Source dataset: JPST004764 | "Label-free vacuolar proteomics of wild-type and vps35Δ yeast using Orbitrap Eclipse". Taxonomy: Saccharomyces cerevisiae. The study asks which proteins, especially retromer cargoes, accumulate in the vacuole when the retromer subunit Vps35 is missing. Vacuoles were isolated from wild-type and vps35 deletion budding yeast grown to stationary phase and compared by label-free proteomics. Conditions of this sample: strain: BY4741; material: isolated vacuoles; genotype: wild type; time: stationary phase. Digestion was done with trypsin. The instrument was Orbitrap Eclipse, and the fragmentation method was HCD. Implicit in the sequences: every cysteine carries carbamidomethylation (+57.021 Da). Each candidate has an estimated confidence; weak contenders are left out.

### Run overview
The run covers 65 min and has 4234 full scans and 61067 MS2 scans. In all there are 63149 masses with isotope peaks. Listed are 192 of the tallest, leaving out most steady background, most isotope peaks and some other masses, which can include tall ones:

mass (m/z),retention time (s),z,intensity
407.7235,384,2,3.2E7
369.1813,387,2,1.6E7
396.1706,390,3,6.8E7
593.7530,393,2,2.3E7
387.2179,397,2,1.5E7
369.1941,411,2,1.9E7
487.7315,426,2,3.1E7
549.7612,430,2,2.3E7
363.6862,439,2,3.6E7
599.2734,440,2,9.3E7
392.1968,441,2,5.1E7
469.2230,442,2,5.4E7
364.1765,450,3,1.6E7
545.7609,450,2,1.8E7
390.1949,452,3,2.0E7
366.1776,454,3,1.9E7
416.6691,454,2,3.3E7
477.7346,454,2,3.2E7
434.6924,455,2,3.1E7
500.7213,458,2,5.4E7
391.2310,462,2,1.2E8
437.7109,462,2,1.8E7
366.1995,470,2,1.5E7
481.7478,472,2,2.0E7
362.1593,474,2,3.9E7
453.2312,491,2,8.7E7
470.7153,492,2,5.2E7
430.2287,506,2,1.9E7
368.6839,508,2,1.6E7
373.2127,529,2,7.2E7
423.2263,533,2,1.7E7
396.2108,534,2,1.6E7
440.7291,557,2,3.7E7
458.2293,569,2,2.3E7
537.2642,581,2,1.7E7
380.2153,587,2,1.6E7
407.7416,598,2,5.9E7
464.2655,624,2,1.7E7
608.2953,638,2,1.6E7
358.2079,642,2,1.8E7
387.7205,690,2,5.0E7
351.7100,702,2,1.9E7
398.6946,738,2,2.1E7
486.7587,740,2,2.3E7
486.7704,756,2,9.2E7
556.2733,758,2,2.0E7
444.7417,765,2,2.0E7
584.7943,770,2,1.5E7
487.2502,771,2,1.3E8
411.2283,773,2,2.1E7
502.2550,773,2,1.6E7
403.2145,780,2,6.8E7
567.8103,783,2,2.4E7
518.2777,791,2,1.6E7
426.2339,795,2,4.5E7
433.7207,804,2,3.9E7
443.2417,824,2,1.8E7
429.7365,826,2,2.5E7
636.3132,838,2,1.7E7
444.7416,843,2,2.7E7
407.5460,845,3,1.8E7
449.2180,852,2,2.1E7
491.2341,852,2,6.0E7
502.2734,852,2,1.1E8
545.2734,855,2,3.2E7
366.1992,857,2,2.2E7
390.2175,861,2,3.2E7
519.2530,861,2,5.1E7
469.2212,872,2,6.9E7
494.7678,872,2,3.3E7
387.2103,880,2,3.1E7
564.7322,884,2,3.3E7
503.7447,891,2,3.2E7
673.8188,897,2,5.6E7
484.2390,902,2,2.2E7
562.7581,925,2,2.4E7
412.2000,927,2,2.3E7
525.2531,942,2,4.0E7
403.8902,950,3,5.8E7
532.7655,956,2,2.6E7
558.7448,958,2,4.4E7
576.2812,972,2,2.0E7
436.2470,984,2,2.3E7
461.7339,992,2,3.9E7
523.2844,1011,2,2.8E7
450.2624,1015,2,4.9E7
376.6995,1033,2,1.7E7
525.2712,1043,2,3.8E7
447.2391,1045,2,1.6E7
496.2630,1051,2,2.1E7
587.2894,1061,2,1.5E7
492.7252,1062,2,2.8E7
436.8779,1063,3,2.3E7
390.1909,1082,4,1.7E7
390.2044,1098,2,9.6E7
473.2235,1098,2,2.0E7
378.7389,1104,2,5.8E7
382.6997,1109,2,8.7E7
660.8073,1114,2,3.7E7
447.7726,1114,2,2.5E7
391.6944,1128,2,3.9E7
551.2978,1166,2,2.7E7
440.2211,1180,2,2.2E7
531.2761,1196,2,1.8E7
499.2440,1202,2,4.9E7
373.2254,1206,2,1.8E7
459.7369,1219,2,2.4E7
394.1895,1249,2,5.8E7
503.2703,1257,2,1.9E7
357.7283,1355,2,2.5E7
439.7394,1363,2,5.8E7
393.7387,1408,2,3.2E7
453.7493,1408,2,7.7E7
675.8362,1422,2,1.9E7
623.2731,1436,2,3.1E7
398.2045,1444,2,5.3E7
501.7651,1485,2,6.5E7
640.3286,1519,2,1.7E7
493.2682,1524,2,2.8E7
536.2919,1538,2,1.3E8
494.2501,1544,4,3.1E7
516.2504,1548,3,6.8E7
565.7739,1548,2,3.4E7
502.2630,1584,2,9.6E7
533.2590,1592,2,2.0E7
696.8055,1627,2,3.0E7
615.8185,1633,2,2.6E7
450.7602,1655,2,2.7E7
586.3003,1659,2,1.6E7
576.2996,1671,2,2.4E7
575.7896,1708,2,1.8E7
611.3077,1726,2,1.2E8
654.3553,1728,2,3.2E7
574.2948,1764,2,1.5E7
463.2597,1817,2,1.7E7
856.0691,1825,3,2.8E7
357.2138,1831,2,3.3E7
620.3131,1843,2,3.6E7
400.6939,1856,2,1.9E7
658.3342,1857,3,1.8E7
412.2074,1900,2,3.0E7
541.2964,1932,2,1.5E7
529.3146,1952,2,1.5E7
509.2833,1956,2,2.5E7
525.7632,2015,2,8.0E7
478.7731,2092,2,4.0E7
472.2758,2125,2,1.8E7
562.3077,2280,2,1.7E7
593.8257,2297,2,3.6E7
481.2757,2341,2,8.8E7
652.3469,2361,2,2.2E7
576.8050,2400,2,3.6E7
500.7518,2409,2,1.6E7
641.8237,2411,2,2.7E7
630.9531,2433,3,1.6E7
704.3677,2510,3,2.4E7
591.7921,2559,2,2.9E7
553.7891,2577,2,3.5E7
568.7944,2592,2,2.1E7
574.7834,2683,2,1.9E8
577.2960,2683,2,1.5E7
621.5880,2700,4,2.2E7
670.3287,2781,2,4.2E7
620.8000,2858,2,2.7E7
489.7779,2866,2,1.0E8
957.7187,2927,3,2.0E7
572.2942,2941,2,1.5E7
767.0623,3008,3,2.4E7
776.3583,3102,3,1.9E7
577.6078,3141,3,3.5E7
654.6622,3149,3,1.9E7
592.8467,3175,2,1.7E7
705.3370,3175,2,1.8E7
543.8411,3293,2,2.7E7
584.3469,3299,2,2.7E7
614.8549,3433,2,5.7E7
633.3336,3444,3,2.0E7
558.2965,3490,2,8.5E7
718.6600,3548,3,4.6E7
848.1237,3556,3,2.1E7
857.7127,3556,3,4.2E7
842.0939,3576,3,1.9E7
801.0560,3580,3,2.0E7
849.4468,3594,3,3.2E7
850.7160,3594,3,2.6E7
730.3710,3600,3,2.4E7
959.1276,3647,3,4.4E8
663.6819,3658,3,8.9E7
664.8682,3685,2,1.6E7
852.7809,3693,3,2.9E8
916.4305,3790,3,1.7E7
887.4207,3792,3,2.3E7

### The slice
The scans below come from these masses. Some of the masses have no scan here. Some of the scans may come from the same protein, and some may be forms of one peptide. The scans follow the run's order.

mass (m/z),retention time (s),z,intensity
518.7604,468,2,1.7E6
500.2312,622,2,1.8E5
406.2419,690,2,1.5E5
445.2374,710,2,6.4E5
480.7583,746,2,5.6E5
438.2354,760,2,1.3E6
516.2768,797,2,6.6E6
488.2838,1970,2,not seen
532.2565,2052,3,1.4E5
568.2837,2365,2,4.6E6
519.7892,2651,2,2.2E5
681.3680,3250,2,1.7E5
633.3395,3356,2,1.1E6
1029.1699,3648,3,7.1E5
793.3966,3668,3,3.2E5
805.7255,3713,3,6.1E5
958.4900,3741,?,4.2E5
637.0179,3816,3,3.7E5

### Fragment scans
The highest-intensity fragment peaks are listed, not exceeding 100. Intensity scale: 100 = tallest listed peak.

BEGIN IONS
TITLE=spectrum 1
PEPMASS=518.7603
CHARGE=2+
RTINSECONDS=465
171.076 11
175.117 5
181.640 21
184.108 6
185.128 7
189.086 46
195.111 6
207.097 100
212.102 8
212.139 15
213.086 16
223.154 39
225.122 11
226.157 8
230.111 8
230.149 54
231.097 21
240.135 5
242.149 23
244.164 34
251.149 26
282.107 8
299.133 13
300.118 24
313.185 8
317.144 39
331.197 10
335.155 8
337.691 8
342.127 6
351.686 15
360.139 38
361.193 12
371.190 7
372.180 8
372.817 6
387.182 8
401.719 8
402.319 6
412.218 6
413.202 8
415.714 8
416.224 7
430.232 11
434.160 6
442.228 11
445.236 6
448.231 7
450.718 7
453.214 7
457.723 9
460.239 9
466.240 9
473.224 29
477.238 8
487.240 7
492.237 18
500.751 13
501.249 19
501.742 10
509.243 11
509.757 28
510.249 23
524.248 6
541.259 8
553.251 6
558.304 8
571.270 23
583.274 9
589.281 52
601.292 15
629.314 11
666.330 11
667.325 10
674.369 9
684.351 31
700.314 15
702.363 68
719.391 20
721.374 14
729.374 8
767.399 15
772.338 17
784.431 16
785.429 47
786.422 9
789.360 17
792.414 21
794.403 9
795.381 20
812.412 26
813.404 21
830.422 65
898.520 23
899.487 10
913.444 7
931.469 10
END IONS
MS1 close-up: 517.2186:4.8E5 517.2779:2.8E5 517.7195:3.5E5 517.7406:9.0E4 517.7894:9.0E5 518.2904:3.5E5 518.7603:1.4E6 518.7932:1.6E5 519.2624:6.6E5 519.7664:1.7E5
Best match: TKTEELQTS
Confidence: near certain
Fragment ions: y2-H2O at 189.086 | y2 at 207.097 | int. QT-H2O at 212.102 | b2-H2O at 212.139 | int. TE-H2O at 213.086 | int. QT at 230.111 | b2 at 230.149 | int. TE at 231.097 | int. LQ at 242.149 | b3-H2O at 313.185 | y3-H2O at 317.144 | b3 at 331.197 | y3 at 335.155 | int. TEE-H2O at 342.127 | b6++ at 351.686 | int. TEE at 360.139 | int. ELQ at 371.190 | b7++ at 415.714 | y4-H2O at 430.232 | b4-H2O at 442.228 | b8-NH3++ at 457.723 | b4 at 460.239 | b8++ at 466.240 | int. TEEL at 473.224 | p-H2O++ at 509.757 | p-NH3++ at 510.249 | b5-H2O at 571.270 | b5 at 589.281 | a6 at 674.369 | b6-H2O at 684.351 | b6 at 702.363 | y7-H2O at 789.360 | b7-H2O at 812.412 | b7 at 830.422 | b8 at 931.469

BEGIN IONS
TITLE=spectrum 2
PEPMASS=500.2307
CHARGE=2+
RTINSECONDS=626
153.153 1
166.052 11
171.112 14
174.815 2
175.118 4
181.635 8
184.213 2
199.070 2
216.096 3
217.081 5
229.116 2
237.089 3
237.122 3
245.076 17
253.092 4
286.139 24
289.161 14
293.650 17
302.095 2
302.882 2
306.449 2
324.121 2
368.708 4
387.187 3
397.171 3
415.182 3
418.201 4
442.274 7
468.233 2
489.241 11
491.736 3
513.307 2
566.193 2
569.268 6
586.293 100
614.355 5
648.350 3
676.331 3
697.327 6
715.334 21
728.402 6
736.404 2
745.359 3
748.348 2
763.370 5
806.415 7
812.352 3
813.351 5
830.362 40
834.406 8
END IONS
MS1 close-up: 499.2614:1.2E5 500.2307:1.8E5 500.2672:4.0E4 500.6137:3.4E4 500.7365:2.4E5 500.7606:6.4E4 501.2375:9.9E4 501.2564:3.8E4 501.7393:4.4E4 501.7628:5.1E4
Best match: IRENYSAM(ox)
Confidence: toss-up
Fragment ions: y1 at 166.052 | y2 at 237.089 | y3 at 324.121 | p-CH4SO++ at 468.233 | b6-H2O at 745.359 | b6 at 763.370 | a7 at 806.415 | b7 at 834.406

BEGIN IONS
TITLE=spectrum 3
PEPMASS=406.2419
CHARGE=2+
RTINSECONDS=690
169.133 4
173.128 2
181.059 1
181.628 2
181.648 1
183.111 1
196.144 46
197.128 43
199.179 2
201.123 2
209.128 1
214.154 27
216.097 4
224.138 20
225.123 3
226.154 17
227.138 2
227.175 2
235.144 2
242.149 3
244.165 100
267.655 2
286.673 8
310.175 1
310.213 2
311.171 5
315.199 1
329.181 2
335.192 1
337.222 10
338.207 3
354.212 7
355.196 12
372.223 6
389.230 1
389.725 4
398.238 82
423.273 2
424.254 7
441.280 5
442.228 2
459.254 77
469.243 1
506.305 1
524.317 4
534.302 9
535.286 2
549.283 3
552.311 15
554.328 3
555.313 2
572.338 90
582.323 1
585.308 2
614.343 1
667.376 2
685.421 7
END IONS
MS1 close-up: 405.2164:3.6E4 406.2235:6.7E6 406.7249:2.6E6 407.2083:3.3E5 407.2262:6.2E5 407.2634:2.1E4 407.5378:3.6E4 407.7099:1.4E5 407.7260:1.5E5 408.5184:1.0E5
Best match: no confident match

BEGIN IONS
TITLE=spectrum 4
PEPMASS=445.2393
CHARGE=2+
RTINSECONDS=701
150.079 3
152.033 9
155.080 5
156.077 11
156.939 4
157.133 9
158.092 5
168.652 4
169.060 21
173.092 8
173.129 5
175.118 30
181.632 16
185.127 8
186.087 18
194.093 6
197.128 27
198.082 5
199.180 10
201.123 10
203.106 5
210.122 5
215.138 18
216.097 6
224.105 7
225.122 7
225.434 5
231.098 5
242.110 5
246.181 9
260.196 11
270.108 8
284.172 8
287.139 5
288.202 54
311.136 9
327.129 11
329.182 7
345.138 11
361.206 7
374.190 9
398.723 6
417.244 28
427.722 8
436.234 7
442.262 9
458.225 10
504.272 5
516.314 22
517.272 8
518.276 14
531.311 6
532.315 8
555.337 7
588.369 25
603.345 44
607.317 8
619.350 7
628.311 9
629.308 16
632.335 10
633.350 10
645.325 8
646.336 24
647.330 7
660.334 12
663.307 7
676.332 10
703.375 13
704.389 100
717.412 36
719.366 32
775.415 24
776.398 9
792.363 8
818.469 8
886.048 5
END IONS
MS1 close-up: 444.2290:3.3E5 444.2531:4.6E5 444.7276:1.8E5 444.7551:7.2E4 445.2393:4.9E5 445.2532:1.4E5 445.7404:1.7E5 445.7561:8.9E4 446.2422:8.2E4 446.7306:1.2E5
Best match: GQTSVEIR
Confidence: near certain
Fragment ions: a2 at 158.092 | b2-NH3 at 169.060 | y1 at 175.118 | b2 at 186.087 | b3-NH3 at 270.108 | y2 at 288.202 | y3 at 417.244 | p-H2O++ at 436.234 | y4 at 516.314 | y5 at 603.345 | y6 at 704.389

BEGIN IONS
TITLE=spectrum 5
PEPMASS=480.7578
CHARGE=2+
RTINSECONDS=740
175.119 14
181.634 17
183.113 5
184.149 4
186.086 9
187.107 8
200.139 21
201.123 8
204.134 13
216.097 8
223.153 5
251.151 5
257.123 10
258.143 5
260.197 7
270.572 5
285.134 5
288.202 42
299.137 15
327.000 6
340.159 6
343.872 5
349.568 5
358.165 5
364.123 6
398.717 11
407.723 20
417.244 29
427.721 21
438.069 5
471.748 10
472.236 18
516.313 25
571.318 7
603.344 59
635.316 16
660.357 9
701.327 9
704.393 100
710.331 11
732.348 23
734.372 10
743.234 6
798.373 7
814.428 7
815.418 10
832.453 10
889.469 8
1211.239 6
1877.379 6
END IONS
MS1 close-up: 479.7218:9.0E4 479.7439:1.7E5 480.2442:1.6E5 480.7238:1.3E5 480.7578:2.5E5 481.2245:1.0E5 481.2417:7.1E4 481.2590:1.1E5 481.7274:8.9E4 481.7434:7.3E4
Against scan 4, this peptide measures about 71.04 Da heavier. The peaks in common include scan 4's y1, y2, y3, y4, y5 and y6. Moved by the same mass: scan 4's b2 to 257.123 (b3 here).
Best match: AGQTSVEIR
Confidence: near certain
Fragment ions: y1 at 175.119 | int. GQ at 186.086 | int. SV at 187.107 | b3 at 257.123 | y2 at 288.202 | b4-H2O at 340.159 | y7-H2O++ at 407.723 | y3 at 417.244 | p-H2O++ at 471.748 | y4 at 516.313 | y5 at 603.344 | y6 at 704.393 | y7-NH3 at 815.418 | y7 at 832.453 | y8 at 889.469

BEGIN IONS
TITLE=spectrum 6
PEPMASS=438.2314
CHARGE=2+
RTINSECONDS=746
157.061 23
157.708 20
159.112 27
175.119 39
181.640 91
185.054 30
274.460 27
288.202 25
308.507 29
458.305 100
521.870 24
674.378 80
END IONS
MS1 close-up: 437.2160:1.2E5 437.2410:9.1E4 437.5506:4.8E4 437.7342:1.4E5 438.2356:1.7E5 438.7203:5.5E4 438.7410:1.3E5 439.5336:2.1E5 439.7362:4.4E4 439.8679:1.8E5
Best match: SNSEGLIR
Confidence: near certain
Fragment ions: y1 at 175.119 | b2-NH3 at 185.054 | y2 at 288.202 | y4 at 458.305 | y6 at 674.378

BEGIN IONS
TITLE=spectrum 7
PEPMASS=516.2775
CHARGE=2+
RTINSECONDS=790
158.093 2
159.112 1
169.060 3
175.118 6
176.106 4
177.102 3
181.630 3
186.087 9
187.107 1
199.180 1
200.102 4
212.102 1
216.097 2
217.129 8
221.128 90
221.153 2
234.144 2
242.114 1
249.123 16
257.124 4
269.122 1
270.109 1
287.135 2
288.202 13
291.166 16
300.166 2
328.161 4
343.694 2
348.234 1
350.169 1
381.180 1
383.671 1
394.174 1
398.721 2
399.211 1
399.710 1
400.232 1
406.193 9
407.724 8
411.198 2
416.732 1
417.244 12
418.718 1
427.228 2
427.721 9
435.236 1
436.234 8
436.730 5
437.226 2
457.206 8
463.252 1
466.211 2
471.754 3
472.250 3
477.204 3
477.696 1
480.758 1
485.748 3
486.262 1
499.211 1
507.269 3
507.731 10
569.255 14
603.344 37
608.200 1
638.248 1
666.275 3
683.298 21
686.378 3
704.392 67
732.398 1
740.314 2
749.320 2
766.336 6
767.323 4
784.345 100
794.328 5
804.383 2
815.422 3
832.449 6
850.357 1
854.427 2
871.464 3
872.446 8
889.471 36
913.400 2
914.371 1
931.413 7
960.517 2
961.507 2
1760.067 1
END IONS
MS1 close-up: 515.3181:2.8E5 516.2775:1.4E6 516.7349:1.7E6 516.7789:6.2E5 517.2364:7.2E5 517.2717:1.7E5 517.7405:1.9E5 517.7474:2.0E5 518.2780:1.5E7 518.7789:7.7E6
Against scan 5, the neutral mass is about 71.04 Da heavier. Recurring here: scan 5's y1, y2, y3, y5, y6, y7 and y8. Shifted by that mass: scan 5's b3 to 328.161 (b4 here).
Best match: AAGQTSVEIR
Confidence: near certain
Fragment ions: y1-NH3 at 158.093 | y1 at 175.118 | b3 at 200.102 | int. AGQ at 257.124 | int. GQT-H2O at 269.122 | int. GQT at 287.135 | y2 at 288.202 | a4 at 300.166 | b4 at 328.161 | y6-H2O++ at 343.694 | y7-H2O++ at 407.724 | b5-H2O at 411.198 | y7++ at 416.732 | y3 at 417.244 | y8-H2O++ at 436.234 | y8-NH3++ at 436.730 | y9-H2O++ at 471.754 | y9-NH3++ at 472.250 | y9++ at 480.758 | b6-NH3 at 499.211 | p-H2O++ at 507.269 | y5 at 603.344 | y6-H2O at 686.378 | y6 at 704.392 | y7-NH3 at 815.422 | y7 at 832.449 | y8-H2O at 871.464 | y8-NH3 at 872.446 | y8 at 889.471 | y9 at 960.517

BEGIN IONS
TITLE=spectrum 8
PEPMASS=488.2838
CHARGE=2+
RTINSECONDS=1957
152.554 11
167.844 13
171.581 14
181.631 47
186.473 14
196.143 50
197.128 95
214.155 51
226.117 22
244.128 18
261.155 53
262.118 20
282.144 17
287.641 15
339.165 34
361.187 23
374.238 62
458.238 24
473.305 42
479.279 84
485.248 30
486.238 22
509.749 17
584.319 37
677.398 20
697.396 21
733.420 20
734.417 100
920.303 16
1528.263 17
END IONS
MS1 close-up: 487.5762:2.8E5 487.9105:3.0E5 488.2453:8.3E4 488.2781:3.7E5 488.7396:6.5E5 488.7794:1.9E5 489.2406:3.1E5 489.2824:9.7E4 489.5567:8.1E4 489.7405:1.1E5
Best match: QIGGFVLNK
Confidence: near certain
Fragment ions: a2 at 214.155 | y2-NH3 at 244.128 | y2 at 261.155 | int. GGF at 262.118 | b3-NH3 at 282.144 | b4-NH3 at 339.165 | int. GGFV at 361.187 | y3 at 374.238 | y4 at 473.305 | p-H2O++ at 479.279 | b5-H2O at 485.248 | b5-NH3 at 486.238 | b6-H2O at 584.319 | y6 at 677.398 | b7-H2O at 697.396 | y7 at 734.417

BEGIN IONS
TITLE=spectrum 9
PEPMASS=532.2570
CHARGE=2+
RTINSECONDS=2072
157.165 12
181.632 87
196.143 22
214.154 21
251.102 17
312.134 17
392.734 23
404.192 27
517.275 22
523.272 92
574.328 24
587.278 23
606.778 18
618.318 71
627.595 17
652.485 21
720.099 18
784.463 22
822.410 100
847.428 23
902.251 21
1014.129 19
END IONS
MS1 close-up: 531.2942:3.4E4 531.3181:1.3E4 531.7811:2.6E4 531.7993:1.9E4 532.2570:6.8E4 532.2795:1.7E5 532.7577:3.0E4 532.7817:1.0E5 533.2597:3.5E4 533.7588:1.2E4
Best match: no confident match

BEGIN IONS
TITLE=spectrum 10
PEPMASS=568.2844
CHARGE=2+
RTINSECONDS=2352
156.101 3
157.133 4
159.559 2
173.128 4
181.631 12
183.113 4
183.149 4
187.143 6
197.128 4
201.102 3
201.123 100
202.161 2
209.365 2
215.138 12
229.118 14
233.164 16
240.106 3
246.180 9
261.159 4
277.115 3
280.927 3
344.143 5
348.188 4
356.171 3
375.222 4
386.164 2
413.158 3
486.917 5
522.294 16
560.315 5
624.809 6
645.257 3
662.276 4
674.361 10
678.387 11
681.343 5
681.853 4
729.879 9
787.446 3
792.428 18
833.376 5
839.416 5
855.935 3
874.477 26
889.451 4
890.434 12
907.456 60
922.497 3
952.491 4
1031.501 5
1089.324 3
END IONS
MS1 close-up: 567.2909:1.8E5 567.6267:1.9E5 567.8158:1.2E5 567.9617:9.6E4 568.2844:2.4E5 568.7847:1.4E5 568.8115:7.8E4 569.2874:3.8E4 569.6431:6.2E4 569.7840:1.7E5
Best match: DIDNGVFEVK
Confidence: near certain
Fragment ions: a2 at 201.123 | b2 at 229.118 | y2 at 246.180 | b3 at 344.143 | y3 at 375.222 | int. DNGV at 386.164 | y4 at 522.294 | y6 at 678.387 | y7 at 792.428 | y8-H2O at 889.451 | y8-NH3 at 890.434 | y8 at 907.456

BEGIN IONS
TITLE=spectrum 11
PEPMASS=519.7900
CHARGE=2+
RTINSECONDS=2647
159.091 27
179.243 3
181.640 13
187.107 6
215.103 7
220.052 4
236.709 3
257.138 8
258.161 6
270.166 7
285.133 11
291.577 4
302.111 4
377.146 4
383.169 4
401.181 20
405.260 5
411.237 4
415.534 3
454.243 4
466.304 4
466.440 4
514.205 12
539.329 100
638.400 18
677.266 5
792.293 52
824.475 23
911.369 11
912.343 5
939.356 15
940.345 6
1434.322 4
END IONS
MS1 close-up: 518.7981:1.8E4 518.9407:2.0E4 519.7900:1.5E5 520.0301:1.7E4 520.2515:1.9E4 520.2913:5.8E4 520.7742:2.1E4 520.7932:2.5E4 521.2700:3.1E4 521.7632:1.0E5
Best match: VDWVPIGPR
Confidence: likely
Fragment ions: W immonium at 159.091 | a2 at 187.107 | b2 at 215.103 | y5++ at 270.166 | int. DW at 302.111 | b3-H2O at 383.169 | b3 at 401.181 | y5 at 539.329 | y6 at 638.400 | y7 at 824.475

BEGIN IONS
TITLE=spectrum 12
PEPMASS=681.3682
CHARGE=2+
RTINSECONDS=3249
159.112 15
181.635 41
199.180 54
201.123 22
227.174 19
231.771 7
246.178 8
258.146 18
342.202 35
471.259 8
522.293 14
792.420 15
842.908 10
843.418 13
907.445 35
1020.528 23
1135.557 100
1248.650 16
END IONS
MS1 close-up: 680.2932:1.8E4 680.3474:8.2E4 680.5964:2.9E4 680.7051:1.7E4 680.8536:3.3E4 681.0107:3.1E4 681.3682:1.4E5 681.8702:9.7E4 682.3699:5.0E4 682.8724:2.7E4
Relative to scan 10, this peptide measures about 226.17 Da heavier. Recurring here: scan 10's y2, y4, y7 and y8.
Best match: ILDIDNGVFEVK
Confidence: near certain
Fragment ions: a2 at 199.180 | b2 at 227.174 | y2 at 246.178 | b3 at 342.202 | y4 at 522.293 | y7 at 792.420 | y8 at 907.445 | y9 at 1020.528 | y10 at 1135.557 | y11 at 1248.650

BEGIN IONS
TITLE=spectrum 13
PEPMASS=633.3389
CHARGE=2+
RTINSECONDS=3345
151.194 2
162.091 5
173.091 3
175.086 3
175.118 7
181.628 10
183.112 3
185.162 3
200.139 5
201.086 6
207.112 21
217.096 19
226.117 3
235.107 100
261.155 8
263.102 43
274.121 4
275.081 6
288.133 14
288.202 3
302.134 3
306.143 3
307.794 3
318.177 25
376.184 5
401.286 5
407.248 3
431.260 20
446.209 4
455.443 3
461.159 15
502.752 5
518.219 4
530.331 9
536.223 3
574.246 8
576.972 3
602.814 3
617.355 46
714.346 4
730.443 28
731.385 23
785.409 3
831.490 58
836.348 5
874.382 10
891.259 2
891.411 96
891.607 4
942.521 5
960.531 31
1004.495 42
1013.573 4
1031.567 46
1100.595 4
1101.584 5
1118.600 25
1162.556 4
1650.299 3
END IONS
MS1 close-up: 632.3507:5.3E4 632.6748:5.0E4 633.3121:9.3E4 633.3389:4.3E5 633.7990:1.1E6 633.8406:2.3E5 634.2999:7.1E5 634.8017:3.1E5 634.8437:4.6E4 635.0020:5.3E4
Best match: FSAETLSELIR
Confidence: near certain
Fragment ions: int. AE-CO at 173.091 | y1 at 175.118 | int. AE at 201.086 | a2 at 207.112 | b2-H2O at 217.096 | b2 at 235.107 | b3-H2O at 288.133 | y2 at 288.202 | int. AET at 302.134 | b3 at 306.143 | y3 at 401.286 | y7-H2O++ at 407.248 | b5-H2O at 518.219 | y4 at 530.331 | y5 at 617.355 | y6 at 730.443 | y7 at 831.490 | y8-H2O at 942.521 | y8 at 960.531 | y9 at 1031.567 | y10-H2O at 1100.595 | y10-NH3 at 1101.584 | y10 at 1118.600
Probable co-eluting peptide: DFICNWLGNK (2+, m/z 633.80): y2 at 261.155 | b2 at 263.102 | y3 at 318.177 | b3 at 376.184 | y4 at 431.260 | y6 at 731.385 | y7 at 891.411 | y8 at 1004.495

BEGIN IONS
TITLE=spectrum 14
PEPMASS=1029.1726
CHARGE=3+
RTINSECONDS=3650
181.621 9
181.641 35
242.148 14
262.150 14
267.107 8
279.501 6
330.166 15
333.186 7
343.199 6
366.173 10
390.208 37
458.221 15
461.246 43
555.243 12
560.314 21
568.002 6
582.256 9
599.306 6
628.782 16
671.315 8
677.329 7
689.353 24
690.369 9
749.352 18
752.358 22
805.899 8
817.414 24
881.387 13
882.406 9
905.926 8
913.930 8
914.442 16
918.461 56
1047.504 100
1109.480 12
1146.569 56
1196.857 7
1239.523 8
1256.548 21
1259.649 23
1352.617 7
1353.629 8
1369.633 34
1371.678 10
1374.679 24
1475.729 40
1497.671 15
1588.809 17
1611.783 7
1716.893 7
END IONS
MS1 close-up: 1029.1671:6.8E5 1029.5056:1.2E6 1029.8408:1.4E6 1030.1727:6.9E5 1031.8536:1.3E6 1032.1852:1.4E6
Best match: EHVSEGIENNFLQITDLVETQEVAGASR
Confidence: very likely
Fragment ions: int. LQ at 242.148 | y2 at 262.150 | b2 at 267.107 | int. ITD at 330.166 | y3 at 333.186 | int. QIT at 343.199 | b3 at 366.173 | y4 at 390.208 | int. QITD at 458.221 | y5 at 461.246 | b10++ at 555.243 | y6 at 560.314 | b5 at 582.256 | b11++ at 628.782 | y7 at 689.353 | b13++ at 749.352 | b7 at 752.358 | b14++ at 805.899 | y8 at 817.414 | b8 at 881.387 | b16++ at 913.930 | y9 at 918.461 | y10 at 1047.504 | b10 at 1109.480 | y11 at 1146.569 | b11-NH3 at 1239.523 | b11 at 1256.548 | y12 at 1259.649 | b12-NH3 at 1352.617 | b12-NH3 M+1 at 1353.629 | b12 at 1369.633 | y13 at 1374.679 | y14 at 1475.729 | b13 at 1497.671 | y15 at 1588.809 | y16 at 1716.893

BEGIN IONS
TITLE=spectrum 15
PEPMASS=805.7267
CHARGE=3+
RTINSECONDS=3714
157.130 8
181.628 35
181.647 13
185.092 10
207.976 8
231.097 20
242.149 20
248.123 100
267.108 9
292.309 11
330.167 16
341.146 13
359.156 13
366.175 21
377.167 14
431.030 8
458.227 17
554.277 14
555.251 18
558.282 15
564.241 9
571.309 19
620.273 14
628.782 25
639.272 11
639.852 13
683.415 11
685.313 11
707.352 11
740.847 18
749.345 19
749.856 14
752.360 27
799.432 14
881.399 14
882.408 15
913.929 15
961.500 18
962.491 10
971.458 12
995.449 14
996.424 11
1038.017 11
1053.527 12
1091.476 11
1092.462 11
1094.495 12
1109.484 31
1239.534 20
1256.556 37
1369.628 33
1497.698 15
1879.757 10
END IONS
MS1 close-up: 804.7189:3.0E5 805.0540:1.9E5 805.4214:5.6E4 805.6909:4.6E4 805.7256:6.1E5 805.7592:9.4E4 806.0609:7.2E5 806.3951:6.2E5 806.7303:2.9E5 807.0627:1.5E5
Compared with scan 14, this peptide measures about 670.34 Da lighter. The peaks in common include that scan's b10, b10++, b11, b11++, b12, b13, b13++ and b16++. Shifted by that mass: that scan's y9 to 248.123 (y2 here), y10 to 377.167 (y3 here).
Best match: EHVSEGIENNFLQITDLVETQ
Confidence: near certain
Fragment ions: y2-NH3 at 231.097 | int. LQ at 242.149 | y2 at 248.123 | b2 at 267.108 | int. ITD at 330.167 | y3-H2O at 359.156 | b3 at 366.175 | y3 at 377.167 | y4-H2O at 458.227 | b10++ at 555.251 | b5-H2O at 564.241 | y5-H2O at 571.309 | b11-NH3++ at 620.273 | b11++ at 628.782 | b6 at 639.272 | b12++ at 685.313 | b13-NH3++ at 740.847 | b13++ at 749.345 | b7 at 752.360 | b8 at 881.399 | b8 M+1 at 882.408 | b16++ at 913.929 | b9 at 995.449 | b10-H2O at 1091.476 | b10-NH3 at 1092.462 | b10 at 1109.484 | b11-NH3 at 1239.534 | b11 at 1256.556 | b12 at 1369.628 | b13 at 1497.698

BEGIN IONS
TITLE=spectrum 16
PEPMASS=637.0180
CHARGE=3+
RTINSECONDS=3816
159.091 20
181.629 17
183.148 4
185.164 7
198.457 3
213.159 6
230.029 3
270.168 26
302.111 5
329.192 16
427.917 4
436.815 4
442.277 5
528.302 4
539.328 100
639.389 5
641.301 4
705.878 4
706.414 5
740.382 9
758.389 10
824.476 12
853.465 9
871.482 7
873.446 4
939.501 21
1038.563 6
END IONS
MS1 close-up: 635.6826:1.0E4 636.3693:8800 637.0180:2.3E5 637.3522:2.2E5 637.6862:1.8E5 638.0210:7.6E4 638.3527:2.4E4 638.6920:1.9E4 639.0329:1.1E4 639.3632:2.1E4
Best match: VIDSLETLVDWVPIGPR
Confidence: near certain
Fragment ions: W immonium at 159.091 | a2 at 185.164 | b2 at 213.159 | y5++ at 270.168 | int. DW at 302.111 | y3 at 329.192 | y4 at 442.277 | b5 at 528.302 | y5 at 539.328 | b7-H2O at 740.382 | b7 at 758.389 | y7 at 824.476 | b8-H2O at 853.465 | b8 at 871.482 | y8 at 939.501 | y9 at 1038.563

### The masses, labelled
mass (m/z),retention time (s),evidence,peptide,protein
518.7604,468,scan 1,TKTEELQTS,SSC1
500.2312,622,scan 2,IRENYSAM(ox) (uncertain),"FAS1, if the peptide is right"
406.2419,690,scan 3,no label,-
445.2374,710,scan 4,GQTSVEIR,SSC1
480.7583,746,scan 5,AGQTSVEIR,SSC1
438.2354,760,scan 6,SNSEGLIR,RSC58
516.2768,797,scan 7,AAGQTSVEIR,SSC1
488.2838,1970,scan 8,QIGGFVLNK,SSC1
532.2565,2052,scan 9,no label,-
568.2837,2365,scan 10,DIDNGVFEVK,SSC1
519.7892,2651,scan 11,VDWVPIGPR (uncertain),"SEC18, if the peptide is right"
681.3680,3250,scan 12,ILDIDNGVFEVK,SSC1
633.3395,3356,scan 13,FSAETLSELIR,FAS1
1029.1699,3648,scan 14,EHVSEGIENNFLQITDLVETQEVAGASR,CRP1
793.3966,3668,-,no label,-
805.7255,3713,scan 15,EHVSEGIENNFLQITDLVETQ,CRP1
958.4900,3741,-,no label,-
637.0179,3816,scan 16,VIDSLETLVDWVPIGPR,SEC18

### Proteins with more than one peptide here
- Scans 1, 4, 5, 7, 8, 10 and 12: 7 peptides of Import motor subunit, mitochondrial (SSC1, P0CS90). These scans cover residues 142-150, 231-242, 453-462 and 615-623 of its 654 residues.
- Scans 14 and 15: 2 peptides of Cruciform DNA-recognizing protein 1 (CRP1, P38845). These scans cover residues 77-104 of its 465 residues.